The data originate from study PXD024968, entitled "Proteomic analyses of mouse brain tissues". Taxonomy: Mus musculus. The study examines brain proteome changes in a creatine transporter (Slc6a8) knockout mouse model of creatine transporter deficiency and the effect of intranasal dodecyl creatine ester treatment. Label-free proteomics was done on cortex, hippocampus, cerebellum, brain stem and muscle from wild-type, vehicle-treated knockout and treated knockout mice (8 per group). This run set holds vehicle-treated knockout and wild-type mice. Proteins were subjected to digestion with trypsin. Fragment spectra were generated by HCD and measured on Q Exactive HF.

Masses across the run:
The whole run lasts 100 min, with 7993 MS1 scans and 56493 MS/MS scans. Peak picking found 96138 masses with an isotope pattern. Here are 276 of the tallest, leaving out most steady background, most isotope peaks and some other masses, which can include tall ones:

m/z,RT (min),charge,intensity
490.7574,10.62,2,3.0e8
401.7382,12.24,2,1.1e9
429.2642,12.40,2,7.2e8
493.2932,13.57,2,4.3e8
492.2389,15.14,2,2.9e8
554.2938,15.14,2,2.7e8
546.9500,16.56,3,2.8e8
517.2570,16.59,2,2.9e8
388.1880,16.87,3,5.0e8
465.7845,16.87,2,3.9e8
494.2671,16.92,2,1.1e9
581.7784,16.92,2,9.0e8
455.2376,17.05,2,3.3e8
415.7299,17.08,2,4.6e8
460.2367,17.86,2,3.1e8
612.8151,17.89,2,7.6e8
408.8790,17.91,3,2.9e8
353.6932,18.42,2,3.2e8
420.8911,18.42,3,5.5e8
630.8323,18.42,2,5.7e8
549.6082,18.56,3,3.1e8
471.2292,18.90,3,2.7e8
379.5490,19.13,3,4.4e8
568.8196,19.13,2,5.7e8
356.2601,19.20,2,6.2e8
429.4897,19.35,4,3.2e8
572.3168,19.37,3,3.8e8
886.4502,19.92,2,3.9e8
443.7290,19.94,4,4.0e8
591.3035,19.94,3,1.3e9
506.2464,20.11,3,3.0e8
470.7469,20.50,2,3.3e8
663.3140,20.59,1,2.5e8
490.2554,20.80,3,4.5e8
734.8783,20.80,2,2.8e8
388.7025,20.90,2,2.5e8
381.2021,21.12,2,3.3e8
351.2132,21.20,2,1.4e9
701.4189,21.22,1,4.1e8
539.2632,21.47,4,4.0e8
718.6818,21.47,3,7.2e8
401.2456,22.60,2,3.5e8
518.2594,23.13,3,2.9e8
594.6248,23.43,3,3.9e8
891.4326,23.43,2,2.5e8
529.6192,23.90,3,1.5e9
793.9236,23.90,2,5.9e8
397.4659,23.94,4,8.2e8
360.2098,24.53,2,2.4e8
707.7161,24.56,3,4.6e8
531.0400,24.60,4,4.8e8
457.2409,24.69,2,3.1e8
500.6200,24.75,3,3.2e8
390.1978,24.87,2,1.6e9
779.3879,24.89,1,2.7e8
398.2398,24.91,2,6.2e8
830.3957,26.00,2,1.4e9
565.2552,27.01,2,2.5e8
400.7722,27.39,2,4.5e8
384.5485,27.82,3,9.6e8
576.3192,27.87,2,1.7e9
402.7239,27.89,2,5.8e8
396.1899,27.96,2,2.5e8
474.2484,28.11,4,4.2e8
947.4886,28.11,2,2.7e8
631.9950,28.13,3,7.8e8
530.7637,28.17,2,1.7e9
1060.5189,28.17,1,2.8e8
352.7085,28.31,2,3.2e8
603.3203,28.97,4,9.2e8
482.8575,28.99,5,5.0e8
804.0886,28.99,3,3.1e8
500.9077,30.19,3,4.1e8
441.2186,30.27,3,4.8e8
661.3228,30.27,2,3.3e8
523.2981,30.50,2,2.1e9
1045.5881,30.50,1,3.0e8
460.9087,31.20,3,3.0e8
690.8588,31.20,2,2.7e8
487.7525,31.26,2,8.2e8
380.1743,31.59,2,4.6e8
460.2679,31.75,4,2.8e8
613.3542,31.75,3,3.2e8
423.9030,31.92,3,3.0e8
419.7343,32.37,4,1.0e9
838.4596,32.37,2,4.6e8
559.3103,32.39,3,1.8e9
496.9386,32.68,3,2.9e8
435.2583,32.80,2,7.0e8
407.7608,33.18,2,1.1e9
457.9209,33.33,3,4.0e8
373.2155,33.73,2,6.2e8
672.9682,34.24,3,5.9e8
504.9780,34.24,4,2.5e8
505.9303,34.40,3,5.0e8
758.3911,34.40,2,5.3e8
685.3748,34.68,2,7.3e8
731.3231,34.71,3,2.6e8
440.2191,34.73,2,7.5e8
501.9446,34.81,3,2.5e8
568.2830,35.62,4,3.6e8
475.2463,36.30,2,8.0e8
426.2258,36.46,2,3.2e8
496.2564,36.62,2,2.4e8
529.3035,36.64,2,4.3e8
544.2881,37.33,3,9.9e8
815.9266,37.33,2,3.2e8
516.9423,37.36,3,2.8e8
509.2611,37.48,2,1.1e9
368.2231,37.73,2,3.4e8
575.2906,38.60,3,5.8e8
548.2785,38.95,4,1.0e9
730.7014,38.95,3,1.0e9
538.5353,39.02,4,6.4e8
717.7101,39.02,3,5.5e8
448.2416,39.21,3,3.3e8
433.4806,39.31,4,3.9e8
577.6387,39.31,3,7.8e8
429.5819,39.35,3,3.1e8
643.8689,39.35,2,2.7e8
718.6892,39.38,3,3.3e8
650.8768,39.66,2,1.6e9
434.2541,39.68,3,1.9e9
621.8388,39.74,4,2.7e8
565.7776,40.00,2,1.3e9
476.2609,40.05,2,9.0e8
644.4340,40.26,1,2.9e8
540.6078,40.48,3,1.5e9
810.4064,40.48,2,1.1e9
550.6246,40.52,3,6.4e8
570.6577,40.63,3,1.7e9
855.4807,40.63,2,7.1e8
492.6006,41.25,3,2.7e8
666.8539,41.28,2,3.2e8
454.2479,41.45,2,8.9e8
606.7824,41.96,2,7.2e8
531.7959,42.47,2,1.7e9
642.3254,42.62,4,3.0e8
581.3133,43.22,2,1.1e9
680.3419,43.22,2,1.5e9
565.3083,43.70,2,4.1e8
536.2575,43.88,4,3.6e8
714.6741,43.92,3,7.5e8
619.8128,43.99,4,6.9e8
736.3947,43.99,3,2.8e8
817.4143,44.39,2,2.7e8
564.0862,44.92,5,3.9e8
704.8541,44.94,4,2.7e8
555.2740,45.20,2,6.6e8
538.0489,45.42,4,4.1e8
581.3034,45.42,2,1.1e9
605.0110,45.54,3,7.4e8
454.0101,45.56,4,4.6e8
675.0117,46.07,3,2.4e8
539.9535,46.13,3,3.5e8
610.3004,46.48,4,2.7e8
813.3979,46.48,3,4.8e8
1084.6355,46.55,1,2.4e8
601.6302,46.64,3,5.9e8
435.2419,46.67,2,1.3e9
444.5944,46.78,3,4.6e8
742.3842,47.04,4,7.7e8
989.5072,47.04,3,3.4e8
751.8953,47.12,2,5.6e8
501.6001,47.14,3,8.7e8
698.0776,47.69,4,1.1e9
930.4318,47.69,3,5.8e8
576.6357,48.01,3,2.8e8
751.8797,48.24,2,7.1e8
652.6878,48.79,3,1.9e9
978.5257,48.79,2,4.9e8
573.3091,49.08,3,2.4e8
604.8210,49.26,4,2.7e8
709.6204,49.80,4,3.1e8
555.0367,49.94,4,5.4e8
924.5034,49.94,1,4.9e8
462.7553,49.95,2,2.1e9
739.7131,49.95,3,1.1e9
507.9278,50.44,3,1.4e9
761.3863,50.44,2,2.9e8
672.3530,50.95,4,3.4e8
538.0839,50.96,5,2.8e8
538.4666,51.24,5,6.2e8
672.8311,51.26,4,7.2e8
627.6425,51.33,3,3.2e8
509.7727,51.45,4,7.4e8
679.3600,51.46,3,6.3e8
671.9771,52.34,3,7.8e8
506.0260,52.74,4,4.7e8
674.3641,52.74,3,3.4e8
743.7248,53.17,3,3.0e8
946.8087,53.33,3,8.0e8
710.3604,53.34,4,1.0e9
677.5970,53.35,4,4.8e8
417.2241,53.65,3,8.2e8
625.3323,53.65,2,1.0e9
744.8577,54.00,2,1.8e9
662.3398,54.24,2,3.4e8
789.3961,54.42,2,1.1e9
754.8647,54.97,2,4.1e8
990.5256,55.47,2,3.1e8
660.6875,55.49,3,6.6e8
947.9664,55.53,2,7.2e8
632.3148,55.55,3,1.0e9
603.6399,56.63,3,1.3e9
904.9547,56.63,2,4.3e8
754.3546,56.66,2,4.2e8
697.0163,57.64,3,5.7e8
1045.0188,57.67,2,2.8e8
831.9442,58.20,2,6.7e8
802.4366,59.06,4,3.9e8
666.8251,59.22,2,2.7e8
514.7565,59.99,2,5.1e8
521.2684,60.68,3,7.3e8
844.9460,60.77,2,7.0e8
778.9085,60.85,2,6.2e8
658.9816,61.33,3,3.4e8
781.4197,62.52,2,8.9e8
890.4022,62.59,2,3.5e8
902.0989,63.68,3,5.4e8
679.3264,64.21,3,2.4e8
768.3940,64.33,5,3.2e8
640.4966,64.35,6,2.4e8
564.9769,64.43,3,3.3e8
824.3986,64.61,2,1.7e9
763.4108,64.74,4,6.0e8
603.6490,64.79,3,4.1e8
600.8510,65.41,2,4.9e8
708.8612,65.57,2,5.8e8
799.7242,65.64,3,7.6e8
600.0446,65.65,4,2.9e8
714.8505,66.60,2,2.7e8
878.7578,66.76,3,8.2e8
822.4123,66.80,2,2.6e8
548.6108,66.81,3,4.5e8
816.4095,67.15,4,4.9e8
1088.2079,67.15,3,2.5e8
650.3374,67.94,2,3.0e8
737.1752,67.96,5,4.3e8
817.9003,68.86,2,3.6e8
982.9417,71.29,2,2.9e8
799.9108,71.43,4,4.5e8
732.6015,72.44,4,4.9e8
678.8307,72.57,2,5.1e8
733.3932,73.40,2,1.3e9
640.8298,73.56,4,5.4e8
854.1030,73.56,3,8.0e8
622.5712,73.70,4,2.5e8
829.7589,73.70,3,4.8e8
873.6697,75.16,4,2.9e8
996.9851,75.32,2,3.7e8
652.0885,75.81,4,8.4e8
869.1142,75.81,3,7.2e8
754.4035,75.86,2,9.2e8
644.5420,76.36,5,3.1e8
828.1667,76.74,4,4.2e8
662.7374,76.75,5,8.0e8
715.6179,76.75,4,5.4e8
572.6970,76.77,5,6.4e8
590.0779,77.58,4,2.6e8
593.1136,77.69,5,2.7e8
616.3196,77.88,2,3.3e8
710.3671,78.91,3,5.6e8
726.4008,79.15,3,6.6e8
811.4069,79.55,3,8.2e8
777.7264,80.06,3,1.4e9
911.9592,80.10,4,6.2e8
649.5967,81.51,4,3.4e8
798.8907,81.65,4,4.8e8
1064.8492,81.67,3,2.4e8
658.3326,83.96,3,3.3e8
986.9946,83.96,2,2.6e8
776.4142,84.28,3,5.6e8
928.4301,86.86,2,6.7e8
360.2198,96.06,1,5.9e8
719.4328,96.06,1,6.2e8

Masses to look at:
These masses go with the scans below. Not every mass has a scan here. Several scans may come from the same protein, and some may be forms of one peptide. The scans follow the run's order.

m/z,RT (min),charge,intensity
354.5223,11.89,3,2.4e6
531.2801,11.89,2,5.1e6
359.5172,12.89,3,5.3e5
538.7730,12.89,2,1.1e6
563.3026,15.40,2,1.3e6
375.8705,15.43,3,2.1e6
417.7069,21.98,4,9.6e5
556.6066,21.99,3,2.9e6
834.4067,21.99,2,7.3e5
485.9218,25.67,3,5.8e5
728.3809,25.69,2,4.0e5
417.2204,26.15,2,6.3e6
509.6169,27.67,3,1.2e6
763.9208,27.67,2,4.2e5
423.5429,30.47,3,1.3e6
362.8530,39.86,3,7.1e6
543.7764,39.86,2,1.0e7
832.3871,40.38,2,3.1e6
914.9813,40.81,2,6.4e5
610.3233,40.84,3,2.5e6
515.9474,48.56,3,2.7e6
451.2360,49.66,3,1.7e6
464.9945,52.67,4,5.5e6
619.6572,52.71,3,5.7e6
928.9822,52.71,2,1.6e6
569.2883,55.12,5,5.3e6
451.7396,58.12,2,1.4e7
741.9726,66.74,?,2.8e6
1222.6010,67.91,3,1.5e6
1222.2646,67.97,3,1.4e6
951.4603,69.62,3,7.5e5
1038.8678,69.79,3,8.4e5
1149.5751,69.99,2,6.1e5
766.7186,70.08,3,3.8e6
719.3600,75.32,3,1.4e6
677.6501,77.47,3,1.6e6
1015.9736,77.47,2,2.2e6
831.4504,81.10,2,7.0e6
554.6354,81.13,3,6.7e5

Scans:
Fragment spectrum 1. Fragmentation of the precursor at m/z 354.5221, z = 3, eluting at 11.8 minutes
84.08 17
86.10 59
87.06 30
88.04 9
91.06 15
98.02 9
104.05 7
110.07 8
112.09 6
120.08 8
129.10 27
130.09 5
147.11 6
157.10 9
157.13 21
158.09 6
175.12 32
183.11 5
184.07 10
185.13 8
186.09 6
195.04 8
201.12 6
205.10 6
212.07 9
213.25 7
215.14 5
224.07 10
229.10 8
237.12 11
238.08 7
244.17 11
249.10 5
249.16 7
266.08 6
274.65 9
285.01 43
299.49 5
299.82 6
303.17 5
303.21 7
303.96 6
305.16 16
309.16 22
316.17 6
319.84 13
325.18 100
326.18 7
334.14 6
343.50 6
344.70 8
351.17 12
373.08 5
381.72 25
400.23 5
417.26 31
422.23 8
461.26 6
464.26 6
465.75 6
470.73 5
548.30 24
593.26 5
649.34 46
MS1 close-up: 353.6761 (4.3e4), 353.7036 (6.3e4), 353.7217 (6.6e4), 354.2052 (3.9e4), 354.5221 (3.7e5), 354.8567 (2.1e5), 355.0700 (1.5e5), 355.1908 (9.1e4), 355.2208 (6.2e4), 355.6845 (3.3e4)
Explained peaks: 84.08 (immonium K-NH3), 86.10 (immonium L/I), 87.06 (a1), 104.05 (immonium M), 112.09 (immonium R-NH3), 157.13 (internal AI-CO), 158.09 (y1-NH3), 175.12 (y1), 185.13 (internal AI), 186.09 (internal NA), 212.07 (b2-NH3), 215.14 (internal IT), 229.10 (b2), 274.65 (y4²⁺), 303.21 (y2), 316.17 (y5-H2O²⁺), 325.18 (y5²⁺), 381.72 (y6²⁺), 400.23 (y3-NH3), 417.26 (y3), 465.75 (y8-NH3²⁺), 548.30 (y4), 649.34 (y5)
Peptide call: NNAITMNKR, very high
From: Nebulin (Neb, A0A571BF58)

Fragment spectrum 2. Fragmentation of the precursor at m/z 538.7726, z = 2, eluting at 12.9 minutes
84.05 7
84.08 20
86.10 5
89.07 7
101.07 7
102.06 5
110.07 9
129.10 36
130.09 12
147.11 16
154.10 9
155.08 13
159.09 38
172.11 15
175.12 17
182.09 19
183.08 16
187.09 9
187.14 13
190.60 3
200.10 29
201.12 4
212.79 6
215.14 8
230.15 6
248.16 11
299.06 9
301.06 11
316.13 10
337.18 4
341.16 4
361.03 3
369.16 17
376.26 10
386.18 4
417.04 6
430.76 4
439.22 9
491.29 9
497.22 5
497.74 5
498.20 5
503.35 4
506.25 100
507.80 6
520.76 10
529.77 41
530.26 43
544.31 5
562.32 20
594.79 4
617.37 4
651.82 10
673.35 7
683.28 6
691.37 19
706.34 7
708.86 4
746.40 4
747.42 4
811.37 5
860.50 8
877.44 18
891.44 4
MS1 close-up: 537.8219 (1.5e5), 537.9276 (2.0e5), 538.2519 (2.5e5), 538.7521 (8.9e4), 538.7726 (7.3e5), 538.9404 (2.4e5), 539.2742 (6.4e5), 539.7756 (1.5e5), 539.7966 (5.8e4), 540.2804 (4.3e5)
Explained peaks: 84.05 (immonium E-H2O), 84.08 (immonium K-NH3), 101.07 (a1), 102.06 (immonium E), 129.10 (y1-H2O), 130.09 (y1-NH3), 147.11 (y1), 159.09 (immonium W), 172.11 (a2), 182.09 (b2-H2O), 183.08 (b2-NH3), 200.10 (b2), 230.15 (y2-H2O), 248.16 (y2), 316.13 (internal WE), 337.18 (y6-H2O²⁺), 369.16 (b3-NH3), 376.26 (y3), 386.18 (b3), 439.22 (y7²⁺), 491.29 (y4), 497.22 (b4-H2O), 498.20 (b4-NH3), 529.77 (parent-H2O²⁺), 530.26 (parent-NH3²⁺), 544.31 (y5-H2O), 562.32 (y5), 673.35 (y6-H2O), 683.28 (b6-H2O), 691.37 (y6), 811.37 (b7-H2O), 877.44 (y7)
Peptide call: QAWEADKTK, very high
From: Nebulin (Neb, A0A571BF58)

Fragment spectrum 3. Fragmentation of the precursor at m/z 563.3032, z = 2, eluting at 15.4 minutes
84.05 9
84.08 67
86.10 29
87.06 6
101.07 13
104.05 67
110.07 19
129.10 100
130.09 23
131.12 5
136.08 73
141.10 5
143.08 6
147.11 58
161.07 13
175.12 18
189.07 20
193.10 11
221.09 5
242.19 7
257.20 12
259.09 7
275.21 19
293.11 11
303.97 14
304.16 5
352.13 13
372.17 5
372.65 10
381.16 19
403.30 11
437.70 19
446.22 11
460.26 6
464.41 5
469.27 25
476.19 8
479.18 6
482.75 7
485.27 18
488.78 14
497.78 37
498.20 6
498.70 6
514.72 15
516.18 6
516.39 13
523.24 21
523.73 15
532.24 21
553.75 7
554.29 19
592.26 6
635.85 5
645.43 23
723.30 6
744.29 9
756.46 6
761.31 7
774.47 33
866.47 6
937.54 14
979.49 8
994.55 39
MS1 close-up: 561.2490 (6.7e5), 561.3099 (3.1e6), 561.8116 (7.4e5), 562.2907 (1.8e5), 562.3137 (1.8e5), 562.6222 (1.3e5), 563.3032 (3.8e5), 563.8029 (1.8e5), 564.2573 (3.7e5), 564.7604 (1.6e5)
Explained peaks: 84.05 (immonium E-H2O), 84.08 (immonium K-NH3), 86.10 (immonium L/I), 104.05 (immonium M), 129.10 (y1-H2O), 130.09 (y1-NH3), 136.08 (immonium Y), 147.11 (y1), 161.07 (a2), 189.07 (b2), 193.10 (internal GY-CO), 221.09 (internal GY), 242.19 (internal LK), 257.20 (y2-H2O), 259.09 (internal EE), 275.21 (y2), 293.11 (internal YE), 352.13 (b3), 403.30 (y3), 460.26 (y7-H2O²⁺), 469.27 (y7²⁺), 488.78 (y8-H2O²⁺), 497.78 (y8²⁺), 516.39 (y4), 554.29 (parent-H2O²⁺), 645.43 (y5), 723.30 (b6), 756.46 (y6-H2O), 774.47 (y6), 937.54 (y7), 979.49 (b8), 994.55 (y8)
Peptide call: MGYEELKKK, very high
From: Nebulin (Neb, A0A571BF58)

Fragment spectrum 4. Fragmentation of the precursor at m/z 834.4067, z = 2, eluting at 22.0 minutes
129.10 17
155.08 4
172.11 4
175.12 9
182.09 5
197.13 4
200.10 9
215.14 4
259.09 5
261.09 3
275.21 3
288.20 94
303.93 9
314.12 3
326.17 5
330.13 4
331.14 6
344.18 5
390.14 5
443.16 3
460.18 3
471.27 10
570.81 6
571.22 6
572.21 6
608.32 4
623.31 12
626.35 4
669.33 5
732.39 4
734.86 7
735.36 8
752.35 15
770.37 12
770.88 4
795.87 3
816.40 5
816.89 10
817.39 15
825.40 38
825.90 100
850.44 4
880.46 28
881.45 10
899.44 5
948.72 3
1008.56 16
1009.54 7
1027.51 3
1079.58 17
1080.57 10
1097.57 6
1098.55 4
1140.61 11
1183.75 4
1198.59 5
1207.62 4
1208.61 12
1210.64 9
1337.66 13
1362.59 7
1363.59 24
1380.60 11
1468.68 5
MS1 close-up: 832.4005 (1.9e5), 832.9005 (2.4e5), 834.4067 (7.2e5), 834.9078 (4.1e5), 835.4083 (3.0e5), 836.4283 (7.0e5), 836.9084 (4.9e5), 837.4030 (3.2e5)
Explained peaks: 172.11 (a2), 175.12 (y1), 182.09 (b2-H2O), 200.10 (b2), 259.09 (internal EE), 261.09 (internal ME), 288.20 (y2), 314.12 (b3-NH3), 330.13 (internal EEA), 331.14 (b3), 443.16 (b4-NH3), 460.18 (b4), 571.22 (b5-H2O), 572.21 (b5-NH3), 623.31 (y5), 669.33 (y11²⁺), 734.86 (y12²⁺), 752.35 (y6), 770.37 (y13²⁺), 825.40 (parent-H2O²⁺), 825.90 (parent-NH3²⁺), 880.46 (y7), 899.44 (b8-NH3), 1008.56 (y8), 1079.58 (y9), 1208.61 (y10), 1337.66 (y11), 1362.59 (b12-H2O), 1363.59 (b12-NH3), 1380.60 (b12)
Peptide call: QAMEEAKKEGYDLR, very high
From: Nebulin (Neb, A0A571BF58)

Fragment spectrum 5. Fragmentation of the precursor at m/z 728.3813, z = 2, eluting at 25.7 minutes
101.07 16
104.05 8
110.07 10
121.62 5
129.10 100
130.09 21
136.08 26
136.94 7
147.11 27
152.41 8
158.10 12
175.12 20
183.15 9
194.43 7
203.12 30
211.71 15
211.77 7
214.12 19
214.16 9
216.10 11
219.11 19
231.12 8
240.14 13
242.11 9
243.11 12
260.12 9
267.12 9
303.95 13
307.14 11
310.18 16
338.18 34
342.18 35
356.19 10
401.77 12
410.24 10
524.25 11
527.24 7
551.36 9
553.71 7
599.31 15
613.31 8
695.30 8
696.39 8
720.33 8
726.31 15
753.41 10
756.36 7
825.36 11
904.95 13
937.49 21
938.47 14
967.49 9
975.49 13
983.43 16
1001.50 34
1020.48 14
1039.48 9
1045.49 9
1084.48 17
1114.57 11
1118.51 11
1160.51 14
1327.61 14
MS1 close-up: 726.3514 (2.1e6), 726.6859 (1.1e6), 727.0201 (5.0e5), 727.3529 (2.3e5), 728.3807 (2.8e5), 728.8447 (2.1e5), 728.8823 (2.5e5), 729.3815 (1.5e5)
Explained peaks: 101.07 (immonium Q), 104.05 (immonium M), 129.10 (y1-H2O), 130.09 (y1-NH3), 136.08 (immonium Y), 147.11 (y1), 214.12 (b2), 310.18 (y2), 342.18 (b3), 356.19 (internal NQI), 551.36 (y4), 613.31 (y10-NH3²⁺), 753.41 (y6), 937.49 (y8-CH4SO), 1001.50 (y8), 1114.57 (y9)
Peptide call: VNQITM[Oxidation]SDKLYK, very high
From: Nebulin (Neb, A0A571BF58)

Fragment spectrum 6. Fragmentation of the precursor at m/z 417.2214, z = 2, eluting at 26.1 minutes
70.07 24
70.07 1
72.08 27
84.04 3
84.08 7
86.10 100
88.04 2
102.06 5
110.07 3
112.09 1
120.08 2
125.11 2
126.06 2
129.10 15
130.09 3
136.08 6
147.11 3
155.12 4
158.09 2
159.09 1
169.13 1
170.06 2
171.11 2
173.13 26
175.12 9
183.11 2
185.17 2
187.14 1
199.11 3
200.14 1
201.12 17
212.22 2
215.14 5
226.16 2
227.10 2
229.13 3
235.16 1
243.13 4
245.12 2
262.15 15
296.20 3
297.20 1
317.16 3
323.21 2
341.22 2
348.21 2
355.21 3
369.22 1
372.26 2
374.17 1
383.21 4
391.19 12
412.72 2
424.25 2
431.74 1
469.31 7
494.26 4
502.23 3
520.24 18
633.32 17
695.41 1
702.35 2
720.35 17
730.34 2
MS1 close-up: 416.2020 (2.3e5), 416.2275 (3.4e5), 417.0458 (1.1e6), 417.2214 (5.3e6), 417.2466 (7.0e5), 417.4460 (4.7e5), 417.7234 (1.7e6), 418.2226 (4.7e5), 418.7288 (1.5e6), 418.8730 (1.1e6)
Explained peaks: 84.04 (immonium E-H2O), 86.10 (immonium L/I), 102.06 (immonium E), 112.09 (immonium R-NH3), 158.09 (y1-NH3), 173.13 (a2), 175.12 (y1), 183.11 (b2-H2O), 201.12 (b2), 215.14 (internal LE-CO), 243.13 (internal LE), 245.12 (y2-NH3), 262.15 (y2), 296.20 (b3-H2O), 317.16 (y5²⁺), 374.17 (y3-NH3), 391.19 (y3), 502.23 (y4-H2O), 520.24 (y4), 633.32 (y5), 702.35 (y6-H2O), 720.35 (y6)
Peptide call: LSLEESR, very high
From: Nebulin (Neb, A0A571BF58)

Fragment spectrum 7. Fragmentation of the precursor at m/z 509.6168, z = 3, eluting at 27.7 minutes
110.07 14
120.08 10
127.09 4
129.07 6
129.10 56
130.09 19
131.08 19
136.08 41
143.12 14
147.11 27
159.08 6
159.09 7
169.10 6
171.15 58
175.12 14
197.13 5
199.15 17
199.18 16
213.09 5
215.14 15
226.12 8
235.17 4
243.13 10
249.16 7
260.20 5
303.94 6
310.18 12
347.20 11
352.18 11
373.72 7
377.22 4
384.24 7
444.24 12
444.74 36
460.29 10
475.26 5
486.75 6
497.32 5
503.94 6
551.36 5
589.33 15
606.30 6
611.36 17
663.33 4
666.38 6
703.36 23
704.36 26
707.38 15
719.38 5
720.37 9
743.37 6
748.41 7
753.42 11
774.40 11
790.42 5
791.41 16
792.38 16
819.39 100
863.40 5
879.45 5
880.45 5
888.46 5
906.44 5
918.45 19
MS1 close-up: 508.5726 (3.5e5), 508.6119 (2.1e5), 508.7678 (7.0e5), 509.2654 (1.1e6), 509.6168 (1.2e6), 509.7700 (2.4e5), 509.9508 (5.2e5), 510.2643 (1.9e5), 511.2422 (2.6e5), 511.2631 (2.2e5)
Explained peaks: 129.10 (y1-H2O), 130.09 (y1-NH3), 136.08 (immonium Y), 147.11 (y1), 249.16 (b4²⁺), 310.18 (y2), 377.22 (y6²⁺), 384.24 (b3), 497.32 (b4), 503.94 (parent-NH3³⁺), 551.36 (y4), 611.36 (b5), 666.38 (y5), 707.38 (y11²⁺), 753.42 (y6)
Peptide call: LNRINYSDKLYK, very high
From: Nebulin (Neb, A0A571BF58)
Another precursor seems to contribute: VVDDELATR, 2+, precursor 509.27. Ions: 175.12 (y1), 199.15 (b2), 347.20 (y3), 460.29 (y4), 589.33 (y5), 704.36 (y6), 819.39 (y7), 918.45 (y8)

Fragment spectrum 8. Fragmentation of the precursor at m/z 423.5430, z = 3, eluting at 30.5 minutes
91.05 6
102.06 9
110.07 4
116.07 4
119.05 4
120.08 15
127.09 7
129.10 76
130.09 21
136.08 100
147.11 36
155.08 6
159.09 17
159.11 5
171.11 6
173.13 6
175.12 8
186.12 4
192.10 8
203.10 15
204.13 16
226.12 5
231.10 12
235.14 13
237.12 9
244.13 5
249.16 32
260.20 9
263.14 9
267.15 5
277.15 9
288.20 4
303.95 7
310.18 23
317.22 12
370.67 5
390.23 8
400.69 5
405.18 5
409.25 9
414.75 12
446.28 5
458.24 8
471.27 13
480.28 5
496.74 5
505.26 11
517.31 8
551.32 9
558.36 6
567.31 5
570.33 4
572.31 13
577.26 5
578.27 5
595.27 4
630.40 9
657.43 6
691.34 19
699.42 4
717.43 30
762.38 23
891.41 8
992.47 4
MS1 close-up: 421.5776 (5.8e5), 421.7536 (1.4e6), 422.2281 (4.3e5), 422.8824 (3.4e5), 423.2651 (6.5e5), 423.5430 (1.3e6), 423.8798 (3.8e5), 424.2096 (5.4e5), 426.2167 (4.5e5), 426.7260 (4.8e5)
Explained peaks: 102.06 (immonium E), 129.10 (y1-H2O), 130.09 (y1-NH3), 136.08 (immonium Y), 147.11 (y1), 159.09 (immonium W), 244.13 (y2-H2O), 249.16 (a2), 277.15 (b2), 390.23 (y3), 496.74 (y8²⁺), 505.26 (y4), 578.27 (y9²⁺), 691.34 (y5), 762.38 (y6), 891.41 (y7), 992.47 (y8)
Peptide call: LYTEAWDKDK, very high
From: Nebulin (Neb, A0A571BF58)

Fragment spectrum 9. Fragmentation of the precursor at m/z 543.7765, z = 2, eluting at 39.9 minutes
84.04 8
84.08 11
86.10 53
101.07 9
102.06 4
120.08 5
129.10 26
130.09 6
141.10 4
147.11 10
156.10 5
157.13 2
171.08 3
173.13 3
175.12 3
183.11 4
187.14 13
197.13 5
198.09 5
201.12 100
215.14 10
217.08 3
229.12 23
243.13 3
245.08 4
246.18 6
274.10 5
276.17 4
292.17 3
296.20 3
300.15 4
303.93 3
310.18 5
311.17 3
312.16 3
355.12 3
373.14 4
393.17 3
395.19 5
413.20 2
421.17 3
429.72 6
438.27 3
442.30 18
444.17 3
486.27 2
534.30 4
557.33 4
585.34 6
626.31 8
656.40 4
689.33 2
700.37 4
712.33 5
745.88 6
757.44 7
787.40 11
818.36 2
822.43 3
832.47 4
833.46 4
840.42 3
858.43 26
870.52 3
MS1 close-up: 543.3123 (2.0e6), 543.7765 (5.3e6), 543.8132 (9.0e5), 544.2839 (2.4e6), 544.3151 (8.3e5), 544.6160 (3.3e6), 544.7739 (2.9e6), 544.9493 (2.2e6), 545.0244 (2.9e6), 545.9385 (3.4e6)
Explained peaks: 84.08 (immonium K-NH3), 86.10 (immonium L/I), 120.08 (immonium F), 129.10 (y1-H2O), 130.09 (y1-NH3), 147.11 (y1), 201.12 (a2), 229.12 (b2), 274.10 (internal ASD), 276.17 (internal FK), 292.17 (y2-H2O), 300.15 (b3), 310.18 (y2), 421.17 (internal ASDF), 429.72 (y7²⁺), 438.27 (y3), 486.27 (y8²⁺), 585.34 (y4), 700.37 (y5), 787.40 (y6), 840.42 (y7-H2O), 858.43 (y7)
Peptide call: DIASDFKYK, very high
From: Nebulin (Neb, A0A571BF58)
Another precursor seems to contribute: QSLTVDPVVK, 2+, precursor 543.31. Ions: 246.18 (y2), 442.30 (y4), 557.33 (y5), 656.40 (y6), 757.44 (y7), 870.52 (y8)

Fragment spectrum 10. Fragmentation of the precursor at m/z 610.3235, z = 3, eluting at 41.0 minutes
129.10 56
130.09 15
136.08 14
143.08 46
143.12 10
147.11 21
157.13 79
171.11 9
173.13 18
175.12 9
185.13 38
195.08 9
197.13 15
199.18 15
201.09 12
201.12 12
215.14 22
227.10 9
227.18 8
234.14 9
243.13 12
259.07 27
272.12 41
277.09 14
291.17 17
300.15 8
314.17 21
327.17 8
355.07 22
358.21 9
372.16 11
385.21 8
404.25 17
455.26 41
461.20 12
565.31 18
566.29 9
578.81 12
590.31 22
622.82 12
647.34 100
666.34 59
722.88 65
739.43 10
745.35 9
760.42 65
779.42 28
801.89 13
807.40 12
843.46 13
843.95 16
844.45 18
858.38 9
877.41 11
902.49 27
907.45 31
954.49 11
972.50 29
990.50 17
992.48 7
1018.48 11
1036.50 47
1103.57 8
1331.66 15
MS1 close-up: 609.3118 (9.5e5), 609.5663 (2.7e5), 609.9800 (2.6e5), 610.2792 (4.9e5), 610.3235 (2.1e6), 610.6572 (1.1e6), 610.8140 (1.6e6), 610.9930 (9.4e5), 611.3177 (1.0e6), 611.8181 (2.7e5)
Explained peaks: 129.10 (y1-H2O), 130.09 (y1-NH3), 136.08 (immonium Y), 143.08 (b2), 147.11 (y1), 272.12 (b3), 314.17 (internal AEI), 358.21 (y3), 385.21 (b4), 455.26 (y4), 565.31 (y9²⁺), 566.29 (y5-NH3), 622.82 (y10²⁺), 666.34 (y11²⁺), 722.88 (y12²⁺), 739.43 (y6), 779.42 (y13²⁺), 843.95 (y14²⁺), 844.45 (y14²⁺ iso1), 902.49 (y7), 1331.66 (y11)
Peptide call: AAEILSDNIYRQPPNK, very high
From: Nebulin (Neb, A0A571BF58)

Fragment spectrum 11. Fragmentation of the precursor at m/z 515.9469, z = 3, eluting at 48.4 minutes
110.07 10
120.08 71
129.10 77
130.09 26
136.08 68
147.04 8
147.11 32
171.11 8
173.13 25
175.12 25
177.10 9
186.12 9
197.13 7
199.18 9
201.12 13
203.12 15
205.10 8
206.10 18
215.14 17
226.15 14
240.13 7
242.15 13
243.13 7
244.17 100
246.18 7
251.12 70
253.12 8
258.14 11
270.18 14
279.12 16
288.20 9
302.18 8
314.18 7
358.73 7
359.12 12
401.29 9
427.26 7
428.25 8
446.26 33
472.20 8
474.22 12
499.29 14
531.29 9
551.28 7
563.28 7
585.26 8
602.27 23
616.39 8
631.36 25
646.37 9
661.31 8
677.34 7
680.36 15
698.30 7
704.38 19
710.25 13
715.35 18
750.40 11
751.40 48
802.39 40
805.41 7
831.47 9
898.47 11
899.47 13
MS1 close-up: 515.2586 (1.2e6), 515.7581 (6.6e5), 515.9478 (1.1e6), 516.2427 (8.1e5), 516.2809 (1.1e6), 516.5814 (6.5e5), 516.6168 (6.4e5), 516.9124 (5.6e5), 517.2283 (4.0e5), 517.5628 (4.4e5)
Explained peaks: 120.08 (immonium F), 129.10 (y1-H2O), 130.09 (y1-NH3), 147.11 (y1), 186.12 (b2), 226.15 (y2-H2O), 244.17 (y2), 359.12 (internal QDD), 427.26 (b4), 472.20 (internal LQDD), 474.22 (y4), 551.28 (y10-H2O²⁺), 602.27 (y5), 631.36 (b6), 715.35 (y6), 802.39 (y7), 831.47 (b8)
Peptide call: GKQIGFLSLQDDPK, very high
From: Nebulin (Neb, A0A571BF58)
Another precursor seems to contribute: MFASFPTTK, 2+, precursor 515.26. Ions: 279.12 (b2), 446.26 (y4), 680.36 (y6), 751.40 (y7), 898.47 (y8)

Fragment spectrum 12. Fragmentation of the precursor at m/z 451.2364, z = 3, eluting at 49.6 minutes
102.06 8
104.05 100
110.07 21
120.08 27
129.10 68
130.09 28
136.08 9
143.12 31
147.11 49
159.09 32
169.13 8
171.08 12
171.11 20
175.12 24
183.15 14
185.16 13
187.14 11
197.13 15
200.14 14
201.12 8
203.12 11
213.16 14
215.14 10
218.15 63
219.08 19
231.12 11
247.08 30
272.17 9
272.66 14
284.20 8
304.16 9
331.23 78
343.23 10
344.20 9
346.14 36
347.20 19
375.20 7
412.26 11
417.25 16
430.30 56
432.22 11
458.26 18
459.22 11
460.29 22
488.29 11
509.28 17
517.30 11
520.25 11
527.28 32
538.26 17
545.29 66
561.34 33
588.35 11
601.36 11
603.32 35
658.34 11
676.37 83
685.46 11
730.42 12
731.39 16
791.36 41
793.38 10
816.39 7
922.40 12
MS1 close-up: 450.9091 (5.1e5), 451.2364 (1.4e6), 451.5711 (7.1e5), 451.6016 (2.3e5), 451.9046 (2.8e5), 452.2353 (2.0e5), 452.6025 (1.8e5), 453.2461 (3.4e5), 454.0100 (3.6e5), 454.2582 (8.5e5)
Explained peaks: 104.05 (immonium M), 129.10 (y1-H2O), 130.09 (y1-NH3), 147.11 (y1), 185.16 (internal VL-CO), 187.14 (internal LT-CO), 197.13 (internal LT-H2O), 200.14 (y2-H2O), 201.12 (y2-NH3), 203.12 (internal MV-CO), 213.16 (internal VL), 215.14 (internal LT), 218.15 (y2), 219.08 (internal SM), 231.12 (internal MV), 247.08 (internal MD), 284.20 (internal VLA), 331.23 (y3), 343.23 (b3), 344.20 (internal MVL), 346.14 (internal DMV), 430.30 (y4), 458.26 (b4), 517.30 (a5), 527.28 (b5-H2O), 545.29 (b5), 561.34 (y5), 676.37 (y6), 791.36 (b7), 922.40 (b8)
Peptide call: KLTDSMDMVLAK, very high
From: Nebulin (Neb, A0A571BF58)

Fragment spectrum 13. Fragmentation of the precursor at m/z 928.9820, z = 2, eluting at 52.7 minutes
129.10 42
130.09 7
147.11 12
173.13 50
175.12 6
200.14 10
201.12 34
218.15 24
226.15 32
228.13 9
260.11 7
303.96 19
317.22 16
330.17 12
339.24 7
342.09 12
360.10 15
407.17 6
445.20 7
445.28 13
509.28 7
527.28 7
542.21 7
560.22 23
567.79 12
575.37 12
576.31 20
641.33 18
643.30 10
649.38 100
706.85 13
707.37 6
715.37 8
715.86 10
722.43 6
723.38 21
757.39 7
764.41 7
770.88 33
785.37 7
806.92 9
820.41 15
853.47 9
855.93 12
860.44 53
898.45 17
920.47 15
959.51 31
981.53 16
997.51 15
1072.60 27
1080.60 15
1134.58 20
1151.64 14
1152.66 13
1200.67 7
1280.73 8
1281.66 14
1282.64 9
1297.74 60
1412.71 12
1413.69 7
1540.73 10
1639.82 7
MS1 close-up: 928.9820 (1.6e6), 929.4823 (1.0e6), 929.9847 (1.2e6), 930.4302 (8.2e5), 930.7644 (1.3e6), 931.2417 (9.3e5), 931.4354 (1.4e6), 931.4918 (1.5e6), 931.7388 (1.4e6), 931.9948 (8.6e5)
Explained peaks: 129.10 (y1-H2O), 130.09 (y1-NH3), 147.11 (y1), 173.13 (a2), 200.14 (y2-H2O), 201.12 (b2), 218.15 (y2), 226.15 (internal PK), 228.13 (internal QV), 260.11 (internal MQ), 317.22 (y3), 330.17 (b3), 339.24 (internal PKL), 342.09 (internal EDD-H2O), 360.10 (internal EDD), 407.17 (internal FMQ), 445.20 (b4), 445.28 (y4), 542.21 (b5-H2O), 560.22 (b5), 567.79 (b10²⁺), 575.37 (internal PKLVH), 576.31 (y5), 641.33 (b11²⁺), 649.38 (y11²⁺), 706.85 (b12²⁺), 722.43 (internal PKLVHF), 723.38 (y6), 764.41 (y13²⁺), 770.88 (b13²⁺), 785.37 (b7), 820.41 (b14²⁺), 855.93 (b15²⁺), 860.44 (y7), 898.45 (b8), 920.47 (parent-NH3²⁺), 959.51 (y8), 997.51 (b9), 1072.60 (y9), 1134.58 (b10), 1200.67 (y10), 1280.73 (y11-NH3), 1281.66 (b11), 1297.74 (y11), 1412.71 (b12), 1540.73 (b13), 1639.82 (b14)
Peptide call: SLEDDPKLVHFMQVAK, very high
From: Nebulin (Neb, A0A571BF58)

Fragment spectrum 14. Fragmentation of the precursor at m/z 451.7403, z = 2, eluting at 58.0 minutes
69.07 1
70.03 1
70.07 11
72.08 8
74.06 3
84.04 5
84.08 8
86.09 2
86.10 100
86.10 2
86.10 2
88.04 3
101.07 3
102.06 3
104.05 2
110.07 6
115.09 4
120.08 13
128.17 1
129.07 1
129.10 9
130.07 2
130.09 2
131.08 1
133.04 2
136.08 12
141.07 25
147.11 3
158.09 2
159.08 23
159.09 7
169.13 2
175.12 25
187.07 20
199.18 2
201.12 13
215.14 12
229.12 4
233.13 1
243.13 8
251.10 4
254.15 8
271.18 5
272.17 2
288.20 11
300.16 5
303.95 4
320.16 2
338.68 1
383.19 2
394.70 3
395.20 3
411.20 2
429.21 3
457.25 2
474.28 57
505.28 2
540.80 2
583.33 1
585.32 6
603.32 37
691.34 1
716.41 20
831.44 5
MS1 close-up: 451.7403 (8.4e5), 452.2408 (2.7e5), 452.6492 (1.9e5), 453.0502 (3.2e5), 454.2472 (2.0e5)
Explained peaks: 84.04 (immonium E-H2O), 86.10 (immonium L/I), 88.04 (immonium D), 102.06 (immonium E), 158.09 (y1-NH3), 159.08 (a2), 159.09 (immonium W), 175.12 (y1), 187.07 (b2), 201.12 (internal DL-CO), 215.14 (internal LE-CO), 229.12 (internal DL), 243.13 (internal LE), 271.18 (y2-NH3), 288.20 (y2), 300.16 (b3), 457.25 (y3-NH3), 474.28 (y3), 585.32 (y4-H2O), 603.32 (y4), 716.41 (y5), 831.44 (y6)
Peptide call: ADLEWLR, very high
From: Nebulin (Neb, A0A571BF58)

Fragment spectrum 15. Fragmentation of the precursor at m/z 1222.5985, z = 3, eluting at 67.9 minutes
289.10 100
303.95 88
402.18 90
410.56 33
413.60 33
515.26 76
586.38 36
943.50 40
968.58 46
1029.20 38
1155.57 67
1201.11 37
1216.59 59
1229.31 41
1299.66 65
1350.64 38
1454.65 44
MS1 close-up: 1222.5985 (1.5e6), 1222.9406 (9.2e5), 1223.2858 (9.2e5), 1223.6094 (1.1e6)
Explained peaks: 289.10 (b2), 402.18 (b3), 515.26 (b4), 586.38 (y5), 943.50 (y8), 1155.57 (y10)
Peptide call: C[Carbamidomethyl]QILVSDIDYKHPLHEWTC[Carbamidomethyl]LPDQNDVIQAR picked at isotope +2, low
From: Nebulin (Neb, A0A571BF58), if the peptide is right

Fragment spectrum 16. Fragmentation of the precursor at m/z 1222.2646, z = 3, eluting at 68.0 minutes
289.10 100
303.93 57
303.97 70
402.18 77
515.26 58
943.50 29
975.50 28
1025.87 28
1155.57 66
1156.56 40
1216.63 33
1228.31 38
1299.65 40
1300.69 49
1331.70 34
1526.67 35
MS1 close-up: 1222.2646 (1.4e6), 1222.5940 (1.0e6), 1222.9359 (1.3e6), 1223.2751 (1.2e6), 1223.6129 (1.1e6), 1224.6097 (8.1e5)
Explained peaks: 289.10 (b2), 402.18 (b3), 515.26 (b4), 943.50 (y8), 1155.57 (y10)
Peptide call: C[Carbamidomethyl]QILVSDIDYKHPLHEWTC[Carbamidomethyl]LPDQNDVIQAR picked at isotope +1, low
From: Nebulin (Neb, A0A571BF58), if the peptide is right

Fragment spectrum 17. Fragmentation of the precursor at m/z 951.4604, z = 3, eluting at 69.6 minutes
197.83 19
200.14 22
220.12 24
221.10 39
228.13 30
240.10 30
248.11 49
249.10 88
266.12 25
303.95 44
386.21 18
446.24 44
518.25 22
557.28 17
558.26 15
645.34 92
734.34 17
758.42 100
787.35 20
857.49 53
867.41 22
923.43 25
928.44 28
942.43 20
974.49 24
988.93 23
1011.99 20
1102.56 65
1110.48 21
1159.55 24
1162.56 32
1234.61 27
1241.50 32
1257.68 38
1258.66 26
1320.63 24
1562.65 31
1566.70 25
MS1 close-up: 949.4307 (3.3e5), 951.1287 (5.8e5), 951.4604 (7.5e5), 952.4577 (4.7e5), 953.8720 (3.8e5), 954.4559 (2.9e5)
Explained peaks: 200.14 (y2-H2O), 248.11 (b2-H2O), 249.10 (b2-NH3), 266.12 (b2), 446.24 (y4), 557.28 (y5-NH3), 645.34 (y6), 758.42 (y7), 857.49 (y8), 988.93 (b17-NH3²⁺), 1102.56 (y10), 1320.63 (y12), 1566.70 (y14)
Peptide call: QHPDTLKYSTLMDSMNMVLAQNNAK picked at isotope +2, high
From: Nebulin (Neb, A0A571BF58)

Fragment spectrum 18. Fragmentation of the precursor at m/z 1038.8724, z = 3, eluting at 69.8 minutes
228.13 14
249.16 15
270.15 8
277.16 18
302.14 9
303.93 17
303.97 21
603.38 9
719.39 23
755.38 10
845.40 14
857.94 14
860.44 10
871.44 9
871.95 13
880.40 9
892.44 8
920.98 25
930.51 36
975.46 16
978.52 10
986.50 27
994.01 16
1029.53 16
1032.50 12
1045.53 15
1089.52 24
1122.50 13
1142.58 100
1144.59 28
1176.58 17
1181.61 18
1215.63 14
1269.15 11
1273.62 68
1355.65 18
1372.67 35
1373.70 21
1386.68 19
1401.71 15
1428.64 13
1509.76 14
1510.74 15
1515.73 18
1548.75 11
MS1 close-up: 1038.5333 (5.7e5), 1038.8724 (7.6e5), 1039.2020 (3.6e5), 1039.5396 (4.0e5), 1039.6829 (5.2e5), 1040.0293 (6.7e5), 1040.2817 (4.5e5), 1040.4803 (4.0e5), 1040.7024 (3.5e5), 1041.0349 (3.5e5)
Explained peaks: 249.16 (a2), 277.16 (b2), 755.38 (y13²⁺), 871.44 (b14²⁺), 871.95 (b14²⁺ iso1), 920.98 (b15²⁺), 930.51 (y8), 986.50 (b16²⁺), 1045.53 (y9), 1122.50 (b9), 1142.58 (y10), 1273.62 (y11), 1355.65 (y12-NH3), 1372.67 (y12), 1509.76 (y13)
Peptide call: LYTEAWDKDKIQIHVMPDTPEIMLAR picked at isotope +1, high
From: Nebulin (Neb, A0A571BF58)

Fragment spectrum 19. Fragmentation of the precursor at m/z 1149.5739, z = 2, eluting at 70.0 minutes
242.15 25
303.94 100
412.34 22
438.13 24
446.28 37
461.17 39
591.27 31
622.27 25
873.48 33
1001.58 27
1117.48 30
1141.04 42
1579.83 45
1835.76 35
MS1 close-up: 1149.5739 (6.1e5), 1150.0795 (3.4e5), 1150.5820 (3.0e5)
Explained peaks: 242.15 (internal LQ), 446.28 (y3), 461.17 (b4-NH3), 591.27 (b5), 873.48 (y7), 1001.58 (y8), 1117.48 (b10-NH3), 1141.04 (parent-NH3²⁺), 1579.83 (y13)
Peptide call: QAYDLQSDNVYKADLQWLK, high
From: Nebulin (Neb, A0A571BF58)

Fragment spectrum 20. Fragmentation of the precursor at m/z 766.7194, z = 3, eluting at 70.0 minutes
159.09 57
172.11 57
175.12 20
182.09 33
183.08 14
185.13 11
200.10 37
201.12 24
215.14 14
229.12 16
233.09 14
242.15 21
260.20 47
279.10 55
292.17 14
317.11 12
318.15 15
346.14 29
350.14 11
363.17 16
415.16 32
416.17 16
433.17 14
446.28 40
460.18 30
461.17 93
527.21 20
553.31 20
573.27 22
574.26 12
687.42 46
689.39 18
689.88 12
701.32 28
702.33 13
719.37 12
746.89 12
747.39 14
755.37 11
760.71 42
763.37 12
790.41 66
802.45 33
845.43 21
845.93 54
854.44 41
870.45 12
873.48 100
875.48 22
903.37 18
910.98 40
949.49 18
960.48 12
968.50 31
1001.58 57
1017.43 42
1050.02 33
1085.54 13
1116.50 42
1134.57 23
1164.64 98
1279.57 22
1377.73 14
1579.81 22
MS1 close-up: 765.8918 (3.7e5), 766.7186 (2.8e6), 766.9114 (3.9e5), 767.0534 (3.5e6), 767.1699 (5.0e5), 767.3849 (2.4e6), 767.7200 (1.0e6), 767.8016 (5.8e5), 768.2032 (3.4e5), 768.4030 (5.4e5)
The same neutral mass as scan 19, in a different charge state and at about the same time. The peaks in common include that scan's y3, y7, y8 and y13.
Explained peaks: 159.09 (immonium W), 172.11 (a2), 182.09 (b2-H2O), 183.08 (b2-NH3), 200.10 (b2), 201.12 (internal DL-CO), 229.12 (internal DL), 242.15 (internal LQ), 260.20 (y2), 279.10 (internal YD), 292.17 (internal YK), 317.11 (internal SDN), 346.14 (b3-NH3), 350.14 (internal AYD), 363.17 (b3), 416.17 (internal SDNV), 446.28 (y3), 460.18 (b4-H2O), 461.17 (b4-NH3), 573.27 (b5-H2O), 687.42 (y5), 701.32 (b6-H2O), 746.89 (y12²⁺), 760.71 (parent-H2O³⁺), 790.41 (y13²⁺), 802.45 (y6), 845.43 (y14-H2O²⁺), 845.93 (y14-NH3²⁺), 854.44 (y14²⁺), 873.48 (y7), 910.98 (y15²⁺), 968.50 (y16²⁺), 1001.58 (y8), 1017.43 (b9-H2O), 1050.02 (y17²⁺), 1085.54 (y18²⁺), 1116.50 (b10-H2O), 1164.64 (y9), 1279.57 (b11-H2O), 1579.81 (y13)
Peptide call: QAYDLQSDNVYKADLQWLK, very high
From: Nebulin (Neb, A0A571BF58)

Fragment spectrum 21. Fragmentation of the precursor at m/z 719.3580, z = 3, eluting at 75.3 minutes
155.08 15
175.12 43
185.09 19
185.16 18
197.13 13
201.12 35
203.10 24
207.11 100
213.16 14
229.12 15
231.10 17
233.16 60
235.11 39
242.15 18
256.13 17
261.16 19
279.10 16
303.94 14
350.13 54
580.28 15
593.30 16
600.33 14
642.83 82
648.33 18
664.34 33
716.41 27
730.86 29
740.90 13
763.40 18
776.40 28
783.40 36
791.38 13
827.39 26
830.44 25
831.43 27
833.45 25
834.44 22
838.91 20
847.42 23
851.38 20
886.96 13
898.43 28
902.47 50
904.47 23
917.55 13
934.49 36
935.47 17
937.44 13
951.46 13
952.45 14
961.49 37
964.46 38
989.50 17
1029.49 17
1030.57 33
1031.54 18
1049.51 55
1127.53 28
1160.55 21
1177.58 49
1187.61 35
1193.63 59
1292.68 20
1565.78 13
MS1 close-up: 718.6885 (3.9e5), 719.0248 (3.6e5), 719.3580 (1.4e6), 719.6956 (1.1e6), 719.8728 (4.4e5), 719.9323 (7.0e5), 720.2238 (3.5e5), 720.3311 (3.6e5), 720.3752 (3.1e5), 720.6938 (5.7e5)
Compared with scan 14, this peptide measures about 1253.59 Da heavier. Shared peaks include scan 14's y1, y5 and y6.
Explained peaks: 175.12 (y1), 207.11 (a2), 235.11 (b2), 350.13 (b3), 716.41 (y5), 783.40 (y13²⁺), 831.43 (y6), 838.91 (y14-NH3²⁺), 847.42 (y14²⁺), 902.47 (y7), 961.49 (y16²⁺), 1030.57 (y8), 1193.63 (y9), 1292.68 (y10), 1565.78 (y13)
Peptide call: AYDLQSDAVYKADLEWLR, very high
From: Nebulin (Neb, A0A571BF58)

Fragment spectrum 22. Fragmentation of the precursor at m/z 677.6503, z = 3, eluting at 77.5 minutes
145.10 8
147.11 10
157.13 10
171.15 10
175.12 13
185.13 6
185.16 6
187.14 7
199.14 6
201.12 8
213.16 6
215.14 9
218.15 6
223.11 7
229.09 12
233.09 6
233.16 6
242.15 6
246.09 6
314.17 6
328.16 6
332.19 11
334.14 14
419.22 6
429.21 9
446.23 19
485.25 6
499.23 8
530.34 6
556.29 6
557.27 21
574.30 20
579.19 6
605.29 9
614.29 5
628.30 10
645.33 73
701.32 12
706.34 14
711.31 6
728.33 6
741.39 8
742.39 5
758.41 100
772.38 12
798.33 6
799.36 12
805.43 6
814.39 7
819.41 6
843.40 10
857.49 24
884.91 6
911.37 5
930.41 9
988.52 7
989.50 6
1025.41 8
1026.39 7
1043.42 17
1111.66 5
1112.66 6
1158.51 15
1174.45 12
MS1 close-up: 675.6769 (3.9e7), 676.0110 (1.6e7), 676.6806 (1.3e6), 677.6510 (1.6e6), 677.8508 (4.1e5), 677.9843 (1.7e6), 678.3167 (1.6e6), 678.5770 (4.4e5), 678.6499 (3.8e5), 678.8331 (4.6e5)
Explained peaks: 147.11 (y1), 157.13 (internal LA-CO), 185.13 (internal LA), 185.16 (internal VL-CO), 187.14 (internal TL-CO), 201.12 (y2-NH3), 213.16 (internal VL), 215.14 (internal TL), 218.15 (y2), 223.11 (a2), 229.09 (internal NN), 233.09 (b2-H2O), 246.09 (internal MN), 332.19 (y3), 334.14 (b3-H2O), 429.21 (y4-NH3), 446.23 (y4), 557.27 (y5-NH3), 574.30 (y5), 628.30 (y6-NH3), 645.33 (y6), 711.31 (b6), 741.39 (y7-NH3), 758.41 (y7), 798.33 (b7), 857.49 (y8), 911.37 (b8-H2O), 988.52 (y9), 1025.41 (b9-H2O), 1026.39 (b9-NH3), 1043.42 (b9), 1174.45 (b10)
Peptide call: YSTLMDSMNMVLAQNNAK, very high
From: Nebulin (Neb, A0A571BF58)

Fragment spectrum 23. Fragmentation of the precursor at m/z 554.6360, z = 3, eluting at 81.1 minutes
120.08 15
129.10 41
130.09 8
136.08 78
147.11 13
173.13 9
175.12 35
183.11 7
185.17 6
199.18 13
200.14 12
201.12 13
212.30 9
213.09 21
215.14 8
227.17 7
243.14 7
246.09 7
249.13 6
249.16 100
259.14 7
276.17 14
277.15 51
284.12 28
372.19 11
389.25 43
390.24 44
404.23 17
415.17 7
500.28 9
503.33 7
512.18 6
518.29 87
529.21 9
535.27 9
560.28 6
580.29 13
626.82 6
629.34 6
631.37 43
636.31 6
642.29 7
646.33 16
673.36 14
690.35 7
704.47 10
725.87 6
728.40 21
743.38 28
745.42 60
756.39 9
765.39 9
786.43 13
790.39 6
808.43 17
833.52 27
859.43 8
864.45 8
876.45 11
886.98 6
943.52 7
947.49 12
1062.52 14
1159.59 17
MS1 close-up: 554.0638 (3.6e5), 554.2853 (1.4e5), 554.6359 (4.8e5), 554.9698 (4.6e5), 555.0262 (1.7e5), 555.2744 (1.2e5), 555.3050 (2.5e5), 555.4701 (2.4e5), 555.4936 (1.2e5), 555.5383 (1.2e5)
Explained peaks: 136.08 (immonium Y), 175.12 (y1), 199.18 (internal IL-CO), 213.09 (internal PD), 215.14 (internal LT), 227.17 (internal IL), 243.14 (internal IE), 246.09 (internal MN), 249.16 (a2), 259.14 (y2-NH3), 276.17 (y2), 277.15 (b2), 284.12 (internal PDA), 389.25 (y3), 390.24 (b3), 415.17 (internal PDAM), 500.28 (y4-H2O), 503.33 (b4), 518.29 (y4), 529.21 (internal PDAMN), 580.29 (y10²⁺), 631.37 (y5), 642.29 (internal PDAMNI), 728.40 (y6-NH3), 745.42 (y6), 786.43 (b7), 859.43 (y7-NH3), 876.45 (y7), 947.49 (y8), 1062.52 (y9), 1159.59 (y10)
Peptide call: YILLPDAMNIELTR, very high
From: Nebulin (Neb, A0A571BF58)

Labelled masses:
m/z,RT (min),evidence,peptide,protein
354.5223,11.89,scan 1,NNAITMNKR,Neb
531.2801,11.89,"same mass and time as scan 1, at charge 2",NNAITMNKR,Neb
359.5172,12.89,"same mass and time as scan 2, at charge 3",QAWEADKTK,Neb
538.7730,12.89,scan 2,QAWEADKTK,Neb
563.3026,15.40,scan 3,MGYEELKKK,Neb
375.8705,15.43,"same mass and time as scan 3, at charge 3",MGYEELKKK,Neb
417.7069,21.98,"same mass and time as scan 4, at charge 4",QAMEEAKKEGYDLR,Neb
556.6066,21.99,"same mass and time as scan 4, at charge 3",QAMEEAKKEGYDLR,Neb
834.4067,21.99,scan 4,QAMEEAKKEGYDLR,Neb
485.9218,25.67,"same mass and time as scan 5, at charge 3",VNQITM[Oxidation]SDKLYK,Neb
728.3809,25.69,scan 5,VNQITM[Oxidation]SDKLYK,Neb
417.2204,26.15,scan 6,LSLEESR,Neb
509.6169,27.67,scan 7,LNRINYSDKLYK,Neb
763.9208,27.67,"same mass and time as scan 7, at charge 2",LNRINYSDKLYK,Neb
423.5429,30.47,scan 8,LYTEAWDKDK,Neb
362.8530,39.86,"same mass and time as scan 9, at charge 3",DIASDFKYK,Neb
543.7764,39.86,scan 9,DIASDFKYK,Neb
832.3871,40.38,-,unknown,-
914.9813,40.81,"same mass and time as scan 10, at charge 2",AAEILSDNIYRQPPNK,Neb
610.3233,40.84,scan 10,AAEILSDNIYRQPPNK,Neb
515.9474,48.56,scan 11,GKQIGFLSLQDDPK,Neb
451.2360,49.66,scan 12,KLTDSMDMVLAK,Neb
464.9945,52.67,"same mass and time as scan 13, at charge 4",SLEDDPKLVHFMQVAK,Neb
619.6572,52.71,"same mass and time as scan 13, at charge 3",SLEDDPKLVHFMQVAK,Neb
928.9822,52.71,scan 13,SLEDDPKLVHFMQVAK,Neb
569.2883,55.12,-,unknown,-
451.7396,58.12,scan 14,ADLEWLR,Neb
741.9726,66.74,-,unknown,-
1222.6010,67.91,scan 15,C[Carbamidomethyl]QILVSDIDYKHPLHEWTC[Carbamidomethyl]LPDQNDVIQAR picked at isotope +2 (uncertain),"Neb, if the peptide is right"
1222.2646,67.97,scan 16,C[Carbamidomethyl]QILVSDIDYKHPLHEWTC[Carbamidomethyl]LPDQNDVIQAR picked at isotope +1 (uncertain),"Neb, if the peptide is right"
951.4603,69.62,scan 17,QHPDTLKYSTLMDSMNMVLAQNNAK picked at isotope +2,Neb
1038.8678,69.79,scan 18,LYTEAWDKDKIQIHVMPDTPEIMLAR picked at isotope +1,Neb
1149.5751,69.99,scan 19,QAYDLQSDNVYKADLQWLK,Neb
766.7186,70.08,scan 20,QAYDLQSDNVYKADLQWLK,Neb
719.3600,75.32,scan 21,AYDLQSDAVYKADLEWLR,Neb
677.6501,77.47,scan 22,YSTLMDSMNMVLAQNNAK,Neb
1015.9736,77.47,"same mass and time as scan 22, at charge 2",YSTLMDSMNMVLAQNNAK,Neb
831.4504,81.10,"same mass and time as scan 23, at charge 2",YILLPDAMNIELTR,Neb
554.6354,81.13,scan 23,YILLPDAMNIELTR,Neb

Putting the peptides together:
- Scans 1, 2, 3, 4, 5, 6, 7, 8, 9, 10, 11, 12, 13, 14, 17, 18, 19, 20, 21, 22 and 23: 20 peptides of Nebulin (Neb, A0A571BF58). These scans cover residues 1580-1593, 1769-1780, 1831-1846, 1957-1981, 1990-1998, 2025-2031, 2139-2152, 2210-2221, 2296-2304, 2512-2520, 2640-2658, 2951-2969, 3162-3177, 3203-3228, 3484-3497, 3715-3726 and 3856-3873 of its 7523 residues. Scans 15 and 16 may belong here too.